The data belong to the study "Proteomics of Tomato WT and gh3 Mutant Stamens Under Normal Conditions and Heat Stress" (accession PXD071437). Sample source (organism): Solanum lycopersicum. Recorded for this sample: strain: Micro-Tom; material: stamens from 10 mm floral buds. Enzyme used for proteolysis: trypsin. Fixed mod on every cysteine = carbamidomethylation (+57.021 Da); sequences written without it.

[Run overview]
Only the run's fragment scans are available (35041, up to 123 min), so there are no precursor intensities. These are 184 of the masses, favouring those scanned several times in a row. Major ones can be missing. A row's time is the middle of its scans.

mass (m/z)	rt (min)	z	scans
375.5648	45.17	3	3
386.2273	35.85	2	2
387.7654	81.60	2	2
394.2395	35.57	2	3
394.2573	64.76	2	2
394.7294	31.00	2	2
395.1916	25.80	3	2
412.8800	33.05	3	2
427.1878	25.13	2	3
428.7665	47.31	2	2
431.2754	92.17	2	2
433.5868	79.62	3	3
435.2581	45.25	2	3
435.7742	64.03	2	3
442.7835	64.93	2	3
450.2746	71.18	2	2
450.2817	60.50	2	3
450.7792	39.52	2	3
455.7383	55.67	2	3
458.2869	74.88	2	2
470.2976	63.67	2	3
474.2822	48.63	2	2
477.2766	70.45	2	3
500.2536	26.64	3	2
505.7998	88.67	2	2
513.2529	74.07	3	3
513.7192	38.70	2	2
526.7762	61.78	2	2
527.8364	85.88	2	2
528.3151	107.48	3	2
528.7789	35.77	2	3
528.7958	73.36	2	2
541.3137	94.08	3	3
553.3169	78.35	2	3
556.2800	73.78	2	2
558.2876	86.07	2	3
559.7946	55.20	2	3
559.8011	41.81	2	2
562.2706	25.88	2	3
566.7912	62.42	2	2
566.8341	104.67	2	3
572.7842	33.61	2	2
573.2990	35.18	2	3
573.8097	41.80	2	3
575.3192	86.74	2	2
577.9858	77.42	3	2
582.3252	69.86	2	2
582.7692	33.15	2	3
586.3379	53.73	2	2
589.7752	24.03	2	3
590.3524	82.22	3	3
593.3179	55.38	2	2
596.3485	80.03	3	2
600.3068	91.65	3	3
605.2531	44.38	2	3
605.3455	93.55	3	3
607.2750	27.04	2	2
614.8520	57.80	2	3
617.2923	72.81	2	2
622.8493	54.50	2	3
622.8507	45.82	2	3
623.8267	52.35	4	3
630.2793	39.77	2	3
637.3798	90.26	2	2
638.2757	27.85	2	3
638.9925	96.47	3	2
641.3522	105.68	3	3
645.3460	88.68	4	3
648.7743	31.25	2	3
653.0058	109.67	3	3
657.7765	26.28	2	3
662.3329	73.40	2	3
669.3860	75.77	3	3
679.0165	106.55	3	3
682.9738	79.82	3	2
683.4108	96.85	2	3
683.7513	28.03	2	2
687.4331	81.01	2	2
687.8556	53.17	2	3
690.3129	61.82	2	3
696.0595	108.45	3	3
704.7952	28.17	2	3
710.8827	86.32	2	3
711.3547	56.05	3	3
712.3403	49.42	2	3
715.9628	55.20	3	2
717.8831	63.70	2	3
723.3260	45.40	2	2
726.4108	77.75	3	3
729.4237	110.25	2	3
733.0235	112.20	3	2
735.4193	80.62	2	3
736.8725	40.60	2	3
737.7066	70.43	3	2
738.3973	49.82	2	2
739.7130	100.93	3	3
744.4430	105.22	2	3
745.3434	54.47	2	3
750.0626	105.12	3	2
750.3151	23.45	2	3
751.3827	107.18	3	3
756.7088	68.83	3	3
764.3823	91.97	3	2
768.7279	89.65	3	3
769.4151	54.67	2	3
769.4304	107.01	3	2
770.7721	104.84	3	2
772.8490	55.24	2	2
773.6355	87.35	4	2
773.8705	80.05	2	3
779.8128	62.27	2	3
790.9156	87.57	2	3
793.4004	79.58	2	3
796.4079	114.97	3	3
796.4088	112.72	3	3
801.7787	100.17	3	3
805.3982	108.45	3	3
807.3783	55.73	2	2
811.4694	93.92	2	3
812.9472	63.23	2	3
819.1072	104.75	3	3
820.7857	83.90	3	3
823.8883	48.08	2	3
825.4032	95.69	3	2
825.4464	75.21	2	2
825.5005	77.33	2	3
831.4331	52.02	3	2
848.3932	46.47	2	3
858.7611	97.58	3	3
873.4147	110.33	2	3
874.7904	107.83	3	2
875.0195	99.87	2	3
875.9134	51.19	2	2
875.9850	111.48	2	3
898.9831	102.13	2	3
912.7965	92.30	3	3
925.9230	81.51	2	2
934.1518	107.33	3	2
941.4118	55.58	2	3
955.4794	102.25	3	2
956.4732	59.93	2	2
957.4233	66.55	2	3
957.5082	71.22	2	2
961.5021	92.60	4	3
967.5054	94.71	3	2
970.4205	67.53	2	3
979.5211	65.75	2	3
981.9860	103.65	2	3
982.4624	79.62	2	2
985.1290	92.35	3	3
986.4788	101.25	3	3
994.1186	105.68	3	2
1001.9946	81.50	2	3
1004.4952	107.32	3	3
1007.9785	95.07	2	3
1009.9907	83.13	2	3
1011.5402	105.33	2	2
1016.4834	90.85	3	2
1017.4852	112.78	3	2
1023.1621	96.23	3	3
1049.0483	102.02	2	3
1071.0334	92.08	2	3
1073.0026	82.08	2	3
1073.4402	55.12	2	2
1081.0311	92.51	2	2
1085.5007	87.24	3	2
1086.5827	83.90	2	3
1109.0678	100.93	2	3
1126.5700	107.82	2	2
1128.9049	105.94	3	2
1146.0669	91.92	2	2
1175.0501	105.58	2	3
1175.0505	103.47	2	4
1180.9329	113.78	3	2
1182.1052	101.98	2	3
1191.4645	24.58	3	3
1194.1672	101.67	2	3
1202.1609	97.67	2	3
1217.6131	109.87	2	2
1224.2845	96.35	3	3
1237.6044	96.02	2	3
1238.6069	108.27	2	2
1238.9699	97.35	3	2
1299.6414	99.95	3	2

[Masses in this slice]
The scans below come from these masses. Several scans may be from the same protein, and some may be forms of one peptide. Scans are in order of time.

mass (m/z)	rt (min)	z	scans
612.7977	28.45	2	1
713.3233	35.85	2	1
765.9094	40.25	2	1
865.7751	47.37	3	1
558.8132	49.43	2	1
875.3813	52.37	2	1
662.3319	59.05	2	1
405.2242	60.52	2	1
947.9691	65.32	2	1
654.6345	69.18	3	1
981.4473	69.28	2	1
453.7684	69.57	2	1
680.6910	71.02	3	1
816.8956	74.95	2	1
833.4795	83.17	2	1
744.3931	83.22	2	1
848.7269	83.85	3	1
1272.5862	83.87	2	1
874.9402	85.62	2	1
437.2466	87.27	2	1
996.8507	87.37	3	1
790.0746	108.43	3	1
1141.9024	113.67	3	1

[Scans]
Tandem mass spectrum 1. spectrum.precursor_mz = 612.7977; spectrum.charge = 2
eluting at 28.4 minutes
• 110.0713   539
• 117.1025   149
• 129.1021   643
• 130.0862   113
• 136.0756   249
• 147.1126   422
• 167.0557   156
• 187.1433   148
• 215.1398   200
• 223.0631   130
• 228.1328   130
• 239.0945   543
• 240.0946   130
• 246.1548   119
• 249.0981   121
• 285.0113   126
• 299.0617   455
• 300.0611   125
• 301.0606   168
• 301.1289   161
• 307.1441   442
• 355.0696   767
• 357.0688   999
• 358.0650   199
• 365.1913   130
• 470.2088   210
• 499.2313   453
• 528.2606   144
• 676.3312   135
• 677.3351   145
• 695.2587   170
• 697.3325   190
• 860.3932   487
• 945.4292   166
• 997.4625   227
Matched peaks:
m/z 110.0713: immonium H
m/z 129.1021: y(1)-H2O
m/z 130.0862: y(1)-NH3
m/z 136.0756: immonium Y
m/z 147.1126: y(1)
m/z 228.1328: b(2)
m/z 307.1441: y(2)
m/z 365.1913: b(3)
m/z 470.2088: y(3)
m/z 499.2313: y(7)++
m/z 528.2606: b(4)
m/z 697.3325: y(5)
m/z 860.3932: y(6)
m/z 997.4625: y(7)
Rank 1: VQHYVQYCK - confident, 99%

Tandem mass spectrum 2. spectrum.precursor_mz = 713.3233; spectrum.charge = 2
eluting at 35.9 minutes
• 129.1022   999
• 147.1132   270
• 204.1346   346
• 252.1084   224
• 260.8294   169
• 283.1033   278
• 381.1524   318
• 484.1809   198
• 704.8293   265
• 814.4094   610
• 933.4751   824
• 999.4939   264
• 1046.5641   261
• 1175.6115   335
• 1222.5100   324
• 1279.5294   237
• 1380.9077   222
Matched peaks: nothing assigned
Rank 1: no reliable match

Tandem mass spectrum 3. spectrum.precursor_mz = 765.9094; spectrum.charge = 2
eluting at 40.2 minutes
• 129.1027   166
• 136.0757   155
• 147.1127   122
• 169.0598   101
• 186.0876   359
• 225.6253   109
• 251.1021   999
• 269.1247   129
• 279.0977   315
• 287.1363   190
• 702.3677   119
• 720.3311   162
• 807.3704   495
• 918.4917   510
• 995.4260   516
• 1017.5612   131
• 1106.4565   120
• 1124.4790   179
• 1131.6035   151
Matched peaks:
m/z 129.1027: y(1)-H2O
m/z 147.1127: y(1)
m/z 169.0598: b(2)-NH3
m/z 186.0876: b(2)
m/z 269.1247: b(3)-H2O
m/z 287.1363: b(3)
m/z 918.4917: y(9)
m/z 1017.5612: y(10)
m/z 1131.6035: y(11)
Rank 1: GQTINVGKDDVSAVK - probable, 90%

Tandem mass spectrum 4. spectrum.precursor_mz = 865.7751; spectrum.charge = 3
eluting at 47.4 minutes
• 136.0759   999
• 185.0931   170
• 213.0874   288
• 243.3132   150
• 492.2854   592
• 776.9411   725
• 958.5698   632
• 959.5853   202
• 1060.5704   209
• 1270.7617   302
Matched peaks:
m/z 136.0759: immonium Y
m/z 185.0931: a(2)
m/z 213.0874: b(2)
m/z 492.2854: y(4)
m/z 776.9411: y(15)++
m/z 958.5698: y(9)
m/z 1270.7617: y(12)
Rank 1: DPYTGSSAYTPGQPSKPVAAKPTFK - possible, 60%

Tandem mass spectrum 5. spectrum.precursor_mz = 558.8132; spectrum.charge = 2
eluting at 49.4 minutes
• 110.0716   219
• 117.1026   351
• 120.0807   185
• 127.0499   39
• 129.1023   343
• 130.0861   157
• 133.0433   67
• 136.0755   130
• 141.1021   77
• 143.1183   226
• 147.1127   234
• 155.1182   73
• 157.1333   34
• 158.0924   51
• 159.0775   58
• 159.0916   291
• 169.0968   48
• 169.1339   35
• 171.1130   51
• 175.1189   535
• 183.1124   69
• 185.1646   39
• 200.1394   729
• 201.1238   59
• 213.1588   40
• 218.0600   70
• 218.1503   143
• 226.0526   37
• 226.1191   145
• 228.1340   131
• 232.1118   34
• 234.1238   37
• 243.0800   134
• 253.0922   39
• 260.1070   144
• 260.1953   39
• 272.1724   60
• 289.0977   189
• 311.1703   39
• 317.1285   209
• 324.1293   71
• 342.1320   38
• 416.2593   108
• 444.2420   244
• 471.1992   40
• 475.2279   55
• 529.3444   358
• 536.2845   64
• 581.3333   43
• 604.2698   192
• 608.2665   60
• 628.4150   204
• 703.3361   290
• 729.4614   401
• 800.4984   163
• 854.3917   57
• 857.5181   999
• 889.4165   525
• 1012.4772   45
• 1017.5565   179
Matched peaks:
m/z 133.0433: immonium C(cam)
m/z 158.0924: y(1)-NH3
m/z 175.1189: y(1)
m/z 232.1118: a(2)
m/z 260.1070: b(2)
m/z 289.0977: internal CGA
m/z 317.1285: b(3)
m/z 416.2593: y(4)
m/z 471.1992: b(5)-H2O
m/z 529.3444: y(5)
m/z 628.4150: y(6)
m/z 729.4614: y(7)
m/z 800.4984: y(8)
m/z 857.5181: y(9)
m/z 1017.5565: y(10)
Rank 1: VCGATVIAVAR - confident, 99%

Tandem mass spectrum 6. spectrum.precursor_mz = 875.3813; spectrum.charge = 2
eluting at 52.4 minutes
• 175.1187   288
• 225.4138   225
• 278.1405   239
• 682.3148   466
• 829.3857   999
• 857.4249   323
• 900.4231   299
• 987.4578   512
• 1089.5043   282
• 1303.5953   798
Matched peaks:
m/z 175.1187: y(1)
m/z 682.3148: y(6)
m/z 829.3857: y(7)
m/z 900.4231: y(8)
m/z 987.4578: y(9)
m/z 1303.5953: y(12)
Rank 1: ETSETNTSAFGTDSFR - probable, 90%

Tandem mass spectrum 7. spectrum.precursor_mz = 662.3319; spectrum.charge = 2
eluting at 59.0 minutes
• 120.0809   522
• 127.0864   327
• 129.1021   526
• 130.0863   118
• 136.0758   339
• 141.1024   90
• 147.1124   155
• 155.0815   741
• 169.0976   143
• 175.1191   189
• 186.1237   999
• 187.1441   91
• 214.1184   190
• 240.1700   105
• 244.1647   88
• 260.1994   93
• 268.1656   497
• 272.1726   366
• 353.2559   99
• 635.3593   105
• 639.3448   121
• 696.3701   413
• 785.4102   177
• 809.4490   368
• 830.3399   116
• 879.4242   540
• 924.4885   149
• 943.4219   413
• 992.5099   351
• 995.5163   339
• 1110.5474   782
Matched peaks:
m/z 136.0758: immonium Y
m/z 175.1191: y(1)
m/z 186.1237: a(2)
m/z 214.1184: b(2)
m/z 639.3448: y(5)
m/z 696.3701: y(6)
m/z 809.4490: y(7)
m/z 924.4885: y(8)
m/z 995.5163: y(9)
m/z 1110.5474: y(10)
Rank 1: NVDADLGSYTIR - confident, 99%

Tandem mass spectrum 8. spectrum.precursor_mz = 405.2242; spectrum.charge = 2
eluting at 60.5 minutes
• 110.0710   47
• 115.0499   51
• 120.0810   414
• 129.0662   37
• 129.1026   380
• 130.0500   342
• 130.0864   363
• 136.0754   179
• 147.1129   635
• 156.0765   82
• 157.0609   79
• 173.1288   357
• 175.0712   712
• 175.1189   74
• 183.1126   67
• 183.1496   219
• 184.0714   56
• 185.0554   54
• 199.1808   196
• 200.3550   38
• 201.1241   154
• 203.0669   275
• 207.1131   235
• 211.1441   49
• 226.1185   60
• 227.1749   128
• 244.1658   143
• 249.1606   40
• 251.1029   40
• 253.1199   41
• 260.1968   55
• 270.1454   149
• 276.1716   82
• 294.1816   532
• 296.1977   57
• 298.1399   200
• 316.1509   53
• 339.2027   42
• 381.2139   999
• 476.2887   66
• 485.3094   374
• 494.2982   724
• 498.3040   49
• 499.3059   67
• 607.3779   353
Matched peaks:
m/z 120.0810: immonium F
m/z 129.1026: y(1)-H2O
m/z 130.0864: y(1)-NH3
m/z 147.1129: y(1)
m/z 173.1288: internal SL-CO
m/z 175.0712: a(2)
m/z 183.1126: internal SL-H2O
m/z 185.0554: b(2)-H2O
m/z 199.1808: internal LI-CO
m/z 201.1241: internal SL
m/z 203.0669: b(2)
m/z 227.1749: internal LI
m/z 276.1716: y(2)-H2O
m/z 294.1816: y(2)
m/z 298.1399: b(3)-H2O
m/z 316.1509: b(3)
m/z 381.2139: y(3)
m/z 476.2887: y(4)-H2O
m/z 494.2982: y(4)
m/z 607.3779: y(5)
Rank 1: DSLISFK - confident, 99%

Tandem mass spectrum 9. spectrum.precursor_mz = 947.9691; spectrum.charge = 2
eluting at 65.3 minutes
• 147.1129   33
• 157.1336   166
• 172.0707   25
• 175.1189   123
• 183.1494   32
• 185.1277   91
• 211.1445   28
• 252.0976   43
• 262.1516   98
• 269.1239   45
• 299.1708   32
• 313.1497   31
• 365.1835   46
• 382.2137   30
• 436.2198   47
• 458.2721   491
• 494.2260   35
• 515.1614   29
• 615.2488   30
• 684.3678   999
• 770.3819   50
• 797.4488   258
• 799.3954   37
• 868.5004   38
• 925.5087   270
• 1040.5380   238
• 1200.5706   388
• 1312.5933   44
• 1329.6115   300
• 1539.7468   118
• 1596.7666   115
Matched peaks:
m/z 157.1336: a(2)
m/z 172.0707: internal NG
m/z 175.1189: y(1)
m/z 183.1494: internal PL-CO
m/z 185.1277: b(2)
m/z 211.1445: internal PL
m/z 262.1516: y(2)
m/z 269.1239: internal NGP
m/z 299.1708: b(3)
m/z 436.2198: b(5)-NH3
m/z 458.2721: y(4)
m/z 615.2488: internal PLECD
m/z 684.3678: y(6)
m/z 770.3819: y(14)++
m/z 797.4488: y(7)
m/z 925.5087: y(9)
m/z 1040.5380: y(10)
m/z 1200.5706: y(11)
m/z 1312.5933: y(12)-NH3
m/z 1329.6115: y(12)
m/z 1539.7468: y(14)
m/z 1596.7666: y(15)
Rank 1: AINGPLECDGALPEPVSR - confident, 99%

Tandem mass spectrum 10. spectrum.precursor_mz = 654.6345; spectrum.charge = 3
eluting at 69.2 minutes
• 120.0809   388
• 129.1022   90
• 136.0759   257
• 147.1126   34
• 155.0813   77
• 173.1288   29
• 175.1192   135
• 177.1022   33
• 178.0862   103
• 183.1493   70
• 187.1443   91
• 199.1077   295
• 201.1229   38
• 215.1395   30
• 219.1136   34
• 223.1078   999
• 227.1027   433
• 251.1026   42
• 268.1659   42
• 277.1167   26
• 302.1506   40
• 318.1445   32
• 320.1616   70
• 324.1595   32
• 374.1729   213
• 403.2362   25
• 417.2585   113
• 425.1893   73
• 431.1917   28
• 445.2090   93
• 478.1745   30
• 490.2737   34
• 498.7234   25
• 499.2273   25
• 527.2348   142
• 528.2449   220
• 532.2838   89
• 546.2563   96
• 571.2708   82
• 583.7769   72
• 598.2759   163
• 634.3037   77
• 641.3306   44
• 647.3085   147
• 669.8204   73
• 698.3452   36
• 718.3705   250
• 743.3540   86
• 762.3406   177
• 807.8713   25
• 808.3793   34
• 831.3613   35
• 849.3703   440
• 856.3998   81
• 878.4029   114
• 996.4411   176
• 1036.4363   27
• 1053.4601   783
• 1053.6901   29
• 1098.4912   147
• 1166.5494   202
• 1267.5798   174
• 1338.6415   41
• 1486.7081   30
Matched peaks:
m/z 120.0809: immonium F
m/z 136.0759: immonium Y
m/z 175.1192: y(1)
m/z 187.1443: internal TI-CO
m/z 199.1077: internal PE-CO
m/z 215.1395: internal TI
m/z 219.1136: internal FA
m/z 223.1078: a(2)
m/z 227.1027: internal PE
m/z 251.1026: b(2)
m/z 277.1167: internal EF
m/z 320.1616: a(3)
m/z 324.1595: y(5)++
m/z 374.1729: internal PEF
m/z 417.2585: y(3)
m/z 425.1893: y(7)++
m/z 445.2090: internal PEFA
m/z 498.7234: y(8)++
m/z 499.2273: y(8)++ M+1
m/z 527.2348: y(9)++
m/z 532.2838: y(4)
m/z 546.2563: internal PEFAT
m/z 571.2708: y(15)+++
m/z 583.7769: y(10)++
m/z 634.3037: y(11)++
m/z 647.3085: y(5)
m/z 669.8204: y(12)++
m/z 743.3540: y(13)++
m/z 762.3406: y(6)
m/z 807.8713: y(14)++
m/z 808.3793: y(14)++ M+1
m/z 831.3613: y(7)-H2O
m/z 849.3703: y(7)
m/z 856.3998: y(15)++
m/z 996.4411: y(8)
m/z 1036.4363: y(9)-NH3
m/z 1053.4601: y(9)
m/z 1166.5494: y(10)
m/z 1267.5798: y(11)
m/z 1338.6415: y(12)
Rank 1: SYPEFATIGFSDDDNKR - confident, 99%

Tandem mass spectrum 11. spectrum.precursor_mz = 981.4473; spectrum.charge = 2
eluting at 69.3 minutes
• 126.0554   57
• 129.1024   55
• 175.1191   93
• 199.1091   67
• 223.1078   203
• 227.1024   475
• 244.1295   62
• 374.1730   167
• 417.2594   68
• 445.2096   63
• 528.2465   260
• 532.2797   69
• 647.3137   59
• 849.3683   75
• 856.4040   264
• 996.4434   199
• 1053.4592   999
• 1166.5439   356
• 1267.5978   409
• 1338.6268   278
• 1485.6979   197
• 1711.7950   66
The same neutral mass as scan 10, at another charge and at about the same time. Recurring here: scan 10's y(5), y(7), y(8), y(9), y(10), y(11), y(12) and y(15)++.
Matched peaks:
m/z 175.1191: y(1)
m/z 199.1091: internal PE-CO
m/z 223.1078: a(2)
m/z 227.1024: internal PE
m/z 374.1730: internal PEF
m/z 417.2594: y(3)
m/z 445.2096: internal PEFA
m/z 532.2797: y(4)
m/z 647.3137: y(5)
m/z 849.3683: y(7)
m/z 856.4040: y(15)++
m/z 996.4434: y(8)
m/z 1053.4592: y(9)
m/z 1166.5439: y(10)
m/z 1267.5978: y(11)
m/z 1338.6268: y(12)
m/z 1485.6979: y(13)
m/z 1711.7950: y(15)
Rank 1: SYPEFATIGFSDDDNKR - confident, 99%

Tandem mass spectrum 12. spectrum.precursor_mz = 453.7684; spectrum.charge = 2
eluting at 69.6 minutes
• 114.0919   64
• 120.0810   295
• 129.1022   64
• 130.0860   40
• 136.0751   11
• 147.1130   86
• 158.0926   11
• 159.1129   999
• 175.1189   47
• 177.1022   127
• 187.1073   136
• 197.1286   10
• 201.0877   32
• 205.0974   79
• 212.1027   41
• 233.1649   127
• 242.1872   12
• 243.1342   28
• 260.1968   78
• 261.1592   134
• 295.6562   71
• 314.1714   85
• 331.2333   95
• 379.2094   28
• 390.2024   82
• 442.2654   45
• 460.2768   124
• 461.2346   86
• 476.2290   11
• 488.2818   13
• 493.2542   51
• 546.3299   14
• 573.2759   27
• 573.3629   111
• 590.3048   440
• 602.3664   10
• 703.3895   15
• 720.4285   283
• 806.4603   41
Matched peaks:
m/z 120.0810: immonium F
m/z 129.1022: y(1)-H2O
m/z 130.0860: y(1)-NH3
m/z 147.1130: y(1)
m/z 159.1129: a(2)
m/z 187.1073: b(2)
m/z 201.0877: internal EA
m/z 233.1649: internal FL-CO
m/z 242.1872: y(2)-H2O
m/z 243.1342: internal LE
m/z 260.1968: y(2)
m/z 261.1592: internal FL
m/z 314.1714: internal LEA
m/z 331.2333: y(3)
m/z 390.2024: internal FLE
m/z 442.2654: y(4)-H2O
m/z 460.2768: y(4)
m/z 573.3629: y(5)
m/z 720.4285: y(6)
Rank 1: SVFLEALK - confident, 99%

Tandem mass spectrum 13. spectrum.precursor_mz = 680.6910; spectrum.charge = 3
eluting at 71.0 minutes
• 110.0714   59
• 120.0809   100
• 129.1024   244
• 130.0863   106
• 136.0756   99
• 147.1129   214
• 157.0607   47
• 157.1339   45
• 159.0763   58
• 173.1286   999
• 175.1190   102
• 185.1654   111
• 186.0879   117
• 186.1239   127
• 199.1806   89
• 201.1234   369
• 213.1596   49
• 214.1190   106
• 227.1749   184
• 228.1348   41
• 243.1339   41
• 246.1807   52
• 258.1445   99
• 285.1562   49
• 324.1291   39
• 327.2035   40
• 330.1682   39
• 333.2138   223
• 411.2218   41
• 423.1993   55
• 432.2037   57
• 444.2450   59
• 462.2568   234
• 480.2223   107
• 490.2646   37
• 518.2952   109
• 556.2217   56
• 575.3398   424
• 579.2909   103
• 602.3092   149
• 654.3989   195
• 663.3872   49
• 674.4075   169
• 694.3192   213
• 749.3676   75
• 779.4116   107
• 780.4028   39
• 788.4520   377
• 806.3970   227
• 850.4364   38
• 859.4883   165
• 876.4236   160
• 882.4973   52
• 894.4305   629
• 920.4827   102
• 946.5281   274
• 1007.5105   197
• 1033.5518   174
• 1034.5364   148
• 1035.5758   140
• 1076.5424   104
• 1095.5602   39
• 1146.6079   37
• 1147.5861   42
Matched peaks:
m/z 110.0714: immonium H
m/z 129.1024: y(1)-H2O
m/z 130.0863: y(1)-NH3
m/z 147.1129: y(1)
m/z 159.0763: internal SA
m/z 173.1286: a(2)
m/z 185.1654: internal VI-CO
m/z 186.0879: internal AN
m/z 186.1239: internal NV-CO
m/z 201.1234: b(2)
m/z 213.1596: internal VI
m/z 214.1190: internal NV
m/z 243.1339: internal IE
m/z 246.1807: y(2)
m/z 258.1445: b(3)
m/z 285.1562: internal ANV
m/z 324.1291: internal DHA
m/z 327.2035: internal NVI
m/z 330.1682: internal IES
m/z 333.2138: y(3)
m/z 423.1993: internal VDHA
m/z 444.2450: y(4)-H2O
m/z 462.2568: y(4)
m/z 575.3398: y(5)
m/z 674.4075: y(6)
m/z 779.4116: b(8)
m/z 788.4520: y(7)
m/z 859.4883: y(8)
m/z 876.4236: b(9)-H2O
m/z 894.4305: b(9)
m/z 920.4827: y(18)++
m/z 946.5281: y(9)
m/z 1007.5105: b(10)
m/z 1033.5518: y(10)
m/z 1076.5424: b(11)-H2O
Rank 1: SLGVDHAVDLSSANVIESVK - confident, 99%

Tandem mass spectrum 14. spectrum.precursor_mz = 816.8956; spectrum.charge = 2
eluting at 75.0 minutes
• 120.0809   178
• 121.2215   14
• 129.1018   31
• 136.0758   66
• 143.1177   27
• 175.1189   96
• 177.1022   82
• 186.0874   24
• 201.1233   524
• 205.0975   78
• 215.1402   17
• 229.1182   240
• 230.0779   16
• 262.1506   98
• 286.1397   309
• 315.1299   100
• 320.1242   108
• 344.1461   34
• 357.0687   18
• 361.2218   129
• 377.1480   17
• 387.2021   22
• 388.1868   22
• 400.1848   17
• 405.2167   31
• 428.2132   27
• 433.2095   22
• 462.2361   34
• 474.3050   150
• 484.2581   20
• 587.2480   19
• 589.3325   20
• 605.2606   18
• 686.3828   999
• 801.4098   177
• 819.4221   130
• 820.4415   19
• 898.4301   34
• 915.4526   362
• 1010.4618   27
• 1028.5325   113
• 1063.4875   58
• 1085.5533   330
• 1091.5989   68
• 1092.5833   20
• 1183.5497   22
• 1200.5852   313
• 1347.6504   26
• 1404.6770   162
Matched peaks:
m/z 120.0809: immonium F
m/z 175.1189: y(1)
m/z 177.1022: internal GF-CO
m/z 201.1233: a(2)
m/z 205.0975: internal GF
m/z 229.1182: b(2)
m/z 230.0779: internal ND
m/z 262.1506: y(2)
m/z 286.1397: b(3)
m/z 320.1242: internal GFD
m/z 361.2218: y(3)
m/z 377.1480: internal GFDG
m/z 400.1848: internal DGLN
m/z 433.2095: b(4)
m/z 474.3050: y(4)
m/z 587.2480: b(6)-H2O
m/z 589.3325: y(5)
m/z 605.2606: b(6)
m/z 686.3828: y(6)
m/z 801.4098: y(7)
m/z 898.4301: y(8)-NH3
m/z 915.4526: y(8)
m/z 1028.5325: y(9)
m/z 1085.5533: y(10)
m/z 1183.5497: y(11)-NH3
m/z 1200.5852: y(11)
m/z 1347.6504: y(12)
m/z 1404.6770: y(13)
Rank 1: DIGFDGLNDPDIVSR - confident, 99%

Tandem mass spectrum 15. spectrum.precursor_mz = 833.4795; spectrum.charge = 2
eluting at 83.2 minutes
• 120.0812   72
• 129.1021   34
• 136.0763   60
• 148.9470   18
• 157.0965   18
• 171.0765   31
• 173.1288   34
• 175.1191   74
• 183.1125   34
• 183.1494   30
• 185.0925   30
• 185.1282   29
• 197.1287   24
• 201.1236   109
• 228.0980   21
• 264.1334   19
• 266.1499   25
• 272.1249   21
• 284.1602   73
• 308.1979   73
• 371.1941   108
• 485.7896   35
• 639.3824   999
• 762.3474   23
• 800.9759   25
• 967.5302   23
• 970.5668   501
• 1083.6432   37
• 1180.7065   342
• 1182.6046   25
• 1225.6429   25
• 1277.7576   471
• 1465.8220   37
Matched peaks:
m/z 157.0965: internal SP-CO
m/z 173.1288: a(2)
m/z 175.1191: y(1)
m/z 183.1125: b(2)-H2O
m/z 185.0925: internal SP
m/z 201.1236: b(2)
m/z 284.1602: b(3)-H2O
m/z 308.1979: internal PPL
m/z 371.1941: b(4)-H2O
m/z 485.7896: y(9)++
m/z 639.3824: y(12)++
m/z 970.5668: y(9)
m/z 1083.6432: y(10)
m/z 1180.7065: y(11)
m/z 1277.7576: y(12)
Rank 1: VTTSPPLPANLLTSVR - probable, 90%

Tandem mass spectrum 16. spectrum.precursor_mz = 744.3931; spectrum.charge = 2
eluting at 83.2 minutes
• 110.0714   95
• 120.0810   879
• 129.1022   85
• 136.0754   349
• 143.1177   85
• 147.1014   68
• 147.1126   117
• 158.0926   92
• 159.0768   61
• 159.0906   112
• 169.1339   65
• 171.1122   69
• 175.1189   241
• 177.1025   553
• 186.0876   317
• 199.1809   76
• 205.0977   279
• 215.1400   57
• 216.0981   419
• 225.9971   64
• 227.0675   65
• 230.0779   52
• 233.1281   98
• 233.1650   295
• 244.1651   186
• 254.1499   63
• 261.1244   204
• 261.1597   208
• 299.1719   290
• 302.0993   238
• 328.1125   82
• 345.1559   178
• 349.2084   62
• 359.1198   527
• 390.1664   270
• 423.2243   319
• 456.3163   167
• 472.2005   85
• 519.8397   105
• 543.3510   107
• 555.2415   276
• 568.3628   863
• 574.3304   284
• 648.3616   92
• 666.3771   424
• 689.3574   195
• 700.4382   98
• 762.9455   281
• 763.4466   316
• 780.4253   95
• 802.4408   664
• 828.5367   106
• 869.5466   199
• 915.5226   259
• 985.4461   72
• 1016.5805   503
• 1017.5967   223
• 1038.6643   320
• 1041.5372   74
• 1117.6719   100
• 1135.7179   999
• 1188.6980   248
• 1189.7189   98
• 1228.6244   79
Matched peaks:
m/z 158.0926: y(1)-NH3
m/z 175.1189: y(1)
m/z 227.0675: b(2)-H2O
m/z 230.0779: internal DGG
m/z 302.0993: b(3)
m/z 359.1198: b(4)
m/z 472.2005: b(5)
m/z 555.2415: b(6)-H2O
m/z 574.3304: y(5)
m/z 689.3574: y(6)
m/z 802.4408: y(7)
m/z 915.5226: y(8)
m/z 1016.5805: y(9)
Rank 1: (ac)-SDGGLTILDGTQLR - probable, 90%

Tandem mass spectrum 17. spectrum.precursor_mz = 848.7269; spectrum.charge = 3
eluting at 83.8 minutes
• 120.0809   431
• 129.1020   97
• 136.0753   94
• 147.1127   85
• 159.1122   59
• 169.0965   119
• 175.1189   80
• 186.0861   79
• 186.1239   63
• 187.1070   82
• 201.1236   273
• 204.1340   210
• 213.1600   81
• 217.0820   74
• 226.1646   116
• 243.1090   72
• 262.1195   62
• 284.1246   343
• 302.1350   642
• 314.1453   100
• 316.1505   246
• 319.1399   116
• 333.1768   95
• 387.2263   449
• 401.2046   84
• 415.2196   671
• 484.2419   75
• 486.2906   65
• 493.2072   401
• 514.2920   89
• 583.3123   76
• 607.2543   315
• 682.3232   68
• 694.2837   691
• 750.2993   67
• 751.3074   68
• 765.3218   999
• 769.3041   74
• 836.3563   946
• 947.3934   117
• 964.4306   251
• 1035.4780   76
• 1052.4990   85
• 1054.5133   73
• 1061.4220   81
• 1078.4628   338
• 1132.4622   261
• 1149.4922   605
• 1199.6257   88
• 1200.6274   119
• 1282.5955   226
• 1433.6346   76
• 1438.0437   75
Matched peaks:
m/z 120.0809: immonium F
m/z 129.1020: y(1)-H2O
m/z 147.1127: y(1)
m/z 159.1122: a(2)
m/z 169.0965: b(2)-H2O
m/z 186.0861: internal AN
m/z 186.1239: y(2)-H2O
m/z 187.1070: b(2)
m/z 204.1340: y(2)
m/z 213.1600: internal IV
m/z 217.0820: internal SE
m/z 243.1090: internal NQ
m/z 262.1195: internal FN
m/z 284.1246: b(3)-H2O
m/z 302.1350: b(3)
m/z 314.1453: internal ANQ
m/z 316.1505: y(3)-NH3
m/z 319.1399: internal FNG
m/z 333.1768: y(3)
m/z 387.2263: a(4)
m/z 415.2196: b(4)
m/z 486.2906: a(5)
m/z 493.2072: y(4)
m/z 514.2920: b(5)
m/z 583.3123: b(6)-H2O
m/z 607.2543: y(5)
m/z 694.2837: y(6)
m/z 765.3218: y(7)
m/z 836.3563: y(8)
m/z 947.3934: y(9)-NH3
m/z 1061.4220: y(10)-NH3
m/z 1078.4628: y(10)
m/z 1132.4622: y(11)-NH3
m/z 1149.4922: y(11)
m/z 1282.5955: b(12)
m/z 1433.6346: y(14)
Rank 1: VSDIVSESFFNGIANQAASNCEGK - confident, 99%

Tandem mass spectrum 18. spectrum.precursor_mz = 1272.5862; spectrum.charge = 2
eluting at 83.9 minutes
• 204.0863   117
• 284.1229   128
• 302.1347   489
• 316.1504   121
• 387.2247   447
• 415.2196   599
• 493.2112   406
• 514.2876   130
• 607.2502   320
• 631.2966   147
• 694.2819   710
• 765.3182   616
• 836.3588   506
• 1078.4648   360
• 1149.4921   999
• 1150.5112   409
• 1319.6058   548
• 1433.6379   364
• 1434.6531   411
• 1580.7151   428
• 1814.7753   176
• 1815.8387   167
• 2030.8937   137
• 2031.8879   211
Same neutral mass as scan 17, in a different charge state and at about the same time. Recurring here: scan 17's y(4), y(5), y(6), y(7), y(8), y(10), y(11) and y(14).
Matched peaks:
m/z 284.1229: b(3)-H2O
m/z 302.1347: b(3)
m/z 316.1504: y(3)-NH3
m/z 387.2247: a(4)
m/z 415.2196: b(4)
m/z 493.2112: y(4)
m/z 514.2876: b(5)
m/z 607.2502: y(5)
m/z 694.2819: y(6)
m/z 765.3182: y(7)
m/z 836.3588: y(8)
m/z 1078.4648: y(10)
m/z 1149.4921: y(11)
m/z 1319.6058: y(13)
m/z 1433.6379: y(14)
m/z 1434.6531: y(14) M+1
m/z 1580.7151: y(15)
m/z 2030.8937: y(19)
m/z 2031.8879: y(19) M+1
Rank 1: VSDIVSESFFNGIANQAASNCEGK - confident, 99%

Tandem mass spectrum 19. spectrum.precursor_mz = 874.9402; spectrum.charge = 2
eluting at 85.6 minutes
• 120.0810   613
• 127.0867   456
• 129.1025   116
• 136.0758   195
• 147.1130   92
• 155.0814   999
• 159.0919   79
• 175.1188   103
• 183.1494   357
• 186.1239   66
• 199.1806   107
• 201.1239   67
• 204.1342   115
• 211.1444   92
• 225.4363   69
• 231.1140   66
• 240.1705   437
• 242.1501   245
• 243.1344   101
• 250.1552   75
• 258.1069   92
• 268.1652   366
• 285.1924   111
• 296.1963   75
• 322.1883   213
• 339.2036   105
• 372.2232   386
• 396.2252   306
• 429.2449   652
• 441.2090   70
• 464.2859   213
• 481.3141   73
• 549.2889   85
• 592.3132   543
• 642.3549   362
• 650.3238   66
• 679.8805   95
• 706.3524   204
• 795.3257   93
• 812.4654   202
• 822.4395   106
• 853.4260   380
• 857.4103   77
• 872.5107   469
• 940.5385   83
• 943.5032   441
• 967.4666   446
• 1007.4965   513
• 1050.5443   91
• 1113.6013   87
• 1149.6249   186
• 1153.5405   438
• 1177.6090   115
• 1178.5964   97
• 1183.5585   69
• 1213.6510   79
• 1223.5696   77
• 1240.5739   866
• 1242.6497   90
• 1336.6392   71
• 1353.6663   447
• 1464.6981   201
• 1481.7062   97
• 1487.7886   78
Matched peaks:
m/z 120.0810: immonium F
m/z 127.0867: a(2)
m/z 129.1025: y(1)-H2O
m/z 136.0758: immonium Y
m/z 147.1130: y(1)
m/z 155.0814: b(2)
m/z 159.0919: immonium W
m/z 183.1494: internal PI-CO
m/z 186.1239: y(2)-H2O
m/z 201.1239: internal LS
m/z 204.1342: y(2)
m/z 211.1444: internal PI
m/z 240.1705: a(3)
m/z 242.1501: internal IQ
m/z 250.1552: b(3)-H2O
m/z 268.1652: b(3)
m/z 339.2036: internal PIQ
m/z 372.2232: y(4)
m/z 396.2252: b(4)
m/z 429.2449: y(5)
m/z 592.3132: y(6)
m/z 706.3524: y(7)
m/z 853.4260: y(8)
m/z 967.4666: y(9)
m/z 1153.5405: y(10)
m/z 1240.5739: y(11)
m/z 1336.6392: y(12)-NH3
m/z 1353.6663: y(12)
m/z 1464.6981: y(13)-NH3
m/z 1481.7062: y(13)
Rank 1: GPIQLSWNFNYGPAGK - confident, 99%

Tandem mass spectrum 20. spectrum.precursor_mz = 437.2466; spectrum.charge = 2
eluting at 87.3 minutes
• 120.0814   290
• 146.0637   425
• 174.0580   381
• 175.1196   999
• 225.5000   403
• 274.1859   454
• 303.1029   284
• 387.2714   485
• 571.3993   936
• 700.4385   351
Matched peaks:
m/z 146.0637: a(1)
m/z 174.0580: b(1)
m/z 175.1196: y(1)
m/z 274.1859: y(2)
m/z 303.1029: b(2)
m/z 387.2714: y(3)
m/z 571.3993: y(5)
m/z 700.4385: y(6)
Rank 1: (ac)-MEALLVR - confident, 99%

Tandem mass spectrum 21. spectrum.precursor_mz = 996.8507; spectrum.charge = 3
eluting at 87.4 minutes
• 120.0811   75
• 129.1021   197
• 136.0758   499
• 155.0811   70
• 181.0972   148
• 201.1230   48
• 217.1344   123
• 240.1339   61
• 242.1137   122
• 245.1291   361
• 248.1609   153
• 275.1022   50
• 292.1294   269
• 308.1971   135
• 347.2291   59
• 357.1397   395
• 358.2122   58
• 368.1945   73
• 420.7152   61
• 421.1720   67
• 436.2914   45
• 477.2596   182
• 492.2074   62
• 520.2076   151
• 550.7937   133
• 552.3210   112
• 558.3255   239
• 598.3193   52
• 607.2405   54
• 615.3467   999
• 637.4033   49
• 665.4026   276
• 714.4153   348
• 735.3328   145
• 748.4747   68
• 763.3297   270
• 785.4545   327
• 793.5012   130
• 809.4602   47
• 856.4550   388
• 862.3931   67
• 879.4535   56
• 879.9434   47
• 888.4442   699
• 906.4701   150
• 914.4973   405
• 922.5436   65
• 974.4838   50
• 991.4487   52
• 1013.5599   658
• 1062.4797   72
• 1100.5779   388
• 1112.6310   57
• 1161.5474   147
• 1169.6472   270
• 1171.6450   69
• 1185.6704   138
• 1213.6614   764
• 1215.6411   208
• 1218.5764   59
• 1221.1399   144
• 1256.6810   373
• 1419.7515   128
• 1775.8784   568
Matched peaks:
m/z 120.0811: immonium F
m/z 129.1021: y(1)-H2O
m/z 136.0758: immonium Y
m/z 155.0811: internal PG
m/z 201.1230: internal VT
m/z 217.1344: internal PF-CO
m/z 242.1137: internal PGS
m/z 245.1291: internal PF
m/z 248.1609: y(2)
m/z 275.1022: b(2)-NH3
m/z 292.1294: b(2)
m/z 308.1971: internal PPL
m/z 347.2291: y(3)
m/z 357.1397: internal PGSD
m/z 358.2122: internal LPF
m/z 368.1945: internal VGPN
m/z 421.1720: b(3)
m/z 436.2914: internal KPPL
m/z 477.2596: b(8)++
m/z 520.2076: internal PGSDY
m/z 550.7937: b(9)++
m/z 552.3210: internal PPLPF
m/z 558.3255: y(5)
m/z 598.3193: y(6)-NH3
m/z 607.2405: internal PGSDYS
m/z 615.3467: y(6)
m/z 665.4026: internal PPLPFI
m/z 714.4153: y(7)
m/z 785.4545: y(8)
m/z 856.4550: b(7)
m/z 888.4442: y(18)++
m/z 914.4973: y(9)
m/z 1013.5599: y(10)
m/z 1100.5779: b(9)
m/z 1112.6310: y(11)
m/z 1169.6472: y(12)
m/z 1185.6704: a(10)
m/z 1213.6614: b(10)
m/z 1256.6810: y(13)
m/z 1419.7515: y(14)
m/z 1775.8784: y(18)
Rank 1: YQEKPPLPFIPGSDYSGVVEAVGPNVTK - confident, 99%

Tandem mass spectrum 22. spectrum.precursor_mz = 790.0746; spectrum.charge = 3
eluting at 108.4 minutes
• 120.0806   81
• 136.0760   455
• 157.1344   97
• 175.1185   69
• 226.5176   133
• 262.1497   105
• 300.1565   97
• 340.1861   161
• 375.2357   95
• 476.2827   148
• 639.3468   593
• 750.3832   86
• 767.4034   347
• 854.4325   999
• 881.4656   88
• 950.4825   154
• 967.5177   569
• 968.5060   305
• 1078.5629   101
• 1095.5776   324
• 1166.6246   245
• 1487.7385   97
Matched peaks:
m/z 136.0760: immonium Y
m/z 157.1344: a(2)
m/z 175.1185: y(1)
m/z 262.1497: y(2)
m/z 300.1565: b(3)
m/z 340.1861: internal PLE
m/z 375.2357: y(3)
m/z 476.2827: y(4)
m/z 639.3468: b(6)
m/z 750.3832: y(6)-NH3
m/z 767.4034: y(6)
m/z 854.4325: y(7)
m/z 881.4656: b(8)
m/z 950.4825: b(9)-H2O
m/z 967.5177: y(8)
m/z 968.5060: b(9)
m/z 1078.5629: y(9)-NH3
m/z 1095.5776: y(9)
m/z 1166.6246: y(10)
m/z 1487.7385: y(13)
Rank 1: IADPLELESYAAQLSQYTLSR - confident, 99%

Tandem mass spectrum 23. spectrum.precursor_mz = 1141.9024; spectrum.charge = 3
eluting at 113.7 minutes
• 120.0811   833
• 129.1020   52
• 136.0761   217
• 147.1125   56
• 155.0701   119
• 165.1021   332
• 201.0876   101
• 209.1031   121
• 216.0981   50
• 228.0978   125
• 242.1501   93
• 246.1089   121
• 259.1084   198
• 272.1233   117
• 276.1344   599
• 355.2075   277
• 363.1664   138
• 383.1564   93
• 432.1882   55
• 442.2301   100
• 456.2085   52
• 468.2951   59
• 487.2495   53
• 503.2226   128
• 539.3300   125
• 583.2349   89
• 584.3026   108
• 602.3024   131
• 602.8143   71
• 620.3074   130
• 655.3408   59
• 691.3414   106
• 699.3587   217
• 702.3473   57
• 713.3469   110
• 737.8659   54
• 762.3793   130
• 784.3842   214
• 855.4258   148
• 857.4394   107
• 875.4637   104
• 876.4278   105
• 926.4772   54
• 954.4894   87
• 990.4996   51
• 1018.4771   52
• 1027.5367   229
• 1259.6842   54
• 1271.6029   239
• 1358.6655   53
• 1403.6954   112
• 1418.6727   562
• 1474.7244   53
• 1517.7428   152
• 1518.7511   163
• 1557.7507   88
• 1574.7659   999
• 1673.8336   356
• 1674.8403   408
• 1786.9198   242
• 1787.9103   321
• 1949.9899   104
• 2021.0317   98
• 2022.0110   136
Matched peaks:
m/z 120.0811: immonium F
m/z 129.1020: y(1)-H2O
m/z 136.0761: immonium Y
m/z 147.1125: y(1)
m/z 201.0876: internal EA
m/z 209.1031: internal HA
m/z 216.0981: internal QS
m/z 228.0978: internal SSA-H2O
m/z 242.1501: internal LQ
m/z 246.1089: internal SSA
m/z 259.1084: b(2)-NH3
m/z 272.1233: internal EAA
m/z 276.1344: b(2)
m/z 355.2075: y(3)
m/z 363.1664: b(3)
m/z 432.1882: b(4)-H2O
m/z 442.2301: internal ALQE
m/z 468.2951: y(4)
m/z 503.2226: b(5)-H2O
m/z 539.3300: y(5)
m/z 620.3074: b(6)
m/z 691.3414: b(7)
m/z 699.3587: y(6)
m/z 762.3793: b(8)
m/z 875.4637: b(9)
m/z 1027.5367: y(9)
m/z 1271.6029: y(11)
m/z 1358.6655: y(25)-NH3++
m/z 1403.6954: b(14)
m/z 1418.6727: y(12)
m/z 1474.7244: b(15)
m/z 1517.7428: y(13)
m/z 1518.7511: y(13) M+1
m/z 1557.7507: y(14)-NH3
m/z 1574.7659: y(14)
m/z 1673.8336: y(15)
m/z 1674.8403: y(15) M+1
m/z 1786.9198: y(16)
m/z 1787.9103: y(16) M+1
m/z 1949.9899: y(17)
m/z 2021.0317: y(18)
Rank 1: FQSSAVAALQEAAEAYLVGVFEDTNLCAIHAK - confident, 99%

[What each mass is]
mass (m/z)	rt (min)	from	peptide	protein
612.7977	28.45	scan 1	VQHYVQYCK	Chitin-binding type-1 domain-containing protein (A0A3Q7GW82)
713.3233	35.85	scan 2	unknown	-
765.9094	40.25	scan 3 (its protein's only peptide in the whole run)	GQTINVGKDDVSAVK	Uncharacterized protein (A0A3Q7J501) (rests on one peptide)
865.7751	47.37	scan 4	DPYTGSSAYTPGQPSKPVAAKPTFK (uncertain)	Phospholipase A-2-activating protein (A0A3Q7FDJ7), if the peptide is right
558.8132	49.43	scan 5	VCGATVIAVAR	Enoyl reductase (ER) domain-containing protein (A0A3Q7FP78)
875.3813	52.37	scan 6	ETSETNTSAFGTDSFR	non-specific serine/threonine protein kinase (A0A3Q7EH43)
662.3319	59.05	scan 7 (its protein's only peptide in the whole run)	NVDADLGSYTIR	Pentacotripeptide-repeat region of PRORP domain-containing protein (A0A3Q7F4S1) (rests on one peptide)
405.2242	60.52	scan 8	DSLISFK	Chitin-binding type-1 domain-containing protein (A0A3Q7GW82)
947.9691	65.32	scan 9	AINGPLECDGALPEPVSR	Chitin-binding type-1 domain-containing protein (A0A3Q7GW82)
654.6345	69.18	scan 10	SYPEFATIGFSDDDNKR	Chitin-binding type-1 domain-containing protein (A0A3Q7GW82)
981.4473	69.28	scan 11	SYPEFATIGFSDDDNKR	Chitin-binding type-1 domain-containing protein (A0A3Q7GW82)
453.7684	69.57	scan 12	SVFLEALK	Chitin-binding type-1 domain-containing protein (A0A3Q7GW82)
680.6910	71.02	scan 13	SLGVDHAVDLSSANVIESVK	Enoyl reductase (ER) domain-containing protein (A0A3Q7FP78)
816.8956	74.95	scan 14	DIGFDGLNDPDIVSR	Chitin-binding type-1 domain-containing protein (A0A3Q7GW82)
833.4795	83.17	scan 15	VTTSPPLPANLLTSVR	Phospholipase A-2-activating protein (A0A3Q7FDJ7)
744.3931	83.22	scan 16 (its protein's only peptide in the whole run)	(ac)-SDGGLTILDGTQLR	EF-hand domain-containing protein (A0A3Q7EMD8) (rests on one peptide)
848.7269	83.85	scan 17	VSDIVSESFFNGIANQAASNCEGK	Chitin-binding type-1 domain-containing protein (A0A3Q7GW82)
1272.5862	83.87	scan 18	VSDIVSESFFNGIANQAASNCEGK	Chitin-binding type-1 domain-containing protein (A0A3Q7GW82)
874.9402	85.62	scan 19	GPIQLSWNFNYGPAGK	Chitin-binding type-1 domain-containing protein (A0A3Q7GW82)
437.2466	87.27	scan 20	(ac)-MEALLVR	Enoyl reductase (ER) domain-containing protein (A0A3Q7FP78)
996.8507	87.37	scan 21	YQEKPPLPFIPGSDYSGVVEAVGPNVTK	Enoyl reductase (ER) domain-containing protein (A0A3Q7FP78)
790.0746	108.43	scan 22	IADPLELESYAAQLSQYTLSR	Phospholipase A-2-activating protein (A0A3Q7FDJ7)
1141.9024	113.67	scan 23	FQSSAVAALQEAAEAYLVGVFEDTNLCAIHAK	a variant or close relative of non-specific serine/threonine protein kinase (A0A3Q7EH43)

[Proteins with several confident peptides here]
- Scans 1, 8, 9, 10, 11, 12, 14, 17, 18 and 19: 8 peptides of Chitin-binding type-1 domain-containing protein (LOC101243897, A0A3Q7GW82). These scans cover residues 85-108, 114-138, 187-224, 250-267 and 269-277 of its 289 residues.
- Scans 5, 13, 20 and 21: 4 peptides of Enoyl reductase (ER) domain-containing protein (LOC101250285, A0A3Q7FP78). These scans cover residues 1-7, 62-89, 173-183 and 193-212 of its 348 residues.
- Scans 6 and 23: 2 peptides of non-specific serine/threonine protein kinase (A0A3Q7EH43) or of its close relatives.
- Scans 15 and 22: 2 peptides of Phospholipase A-2-activating protein (LOC101264260, A0A3Q7FDJ7). These scans cover residues 299-319 and 606-621 of its 757 residues. Scan 4 may belong here too.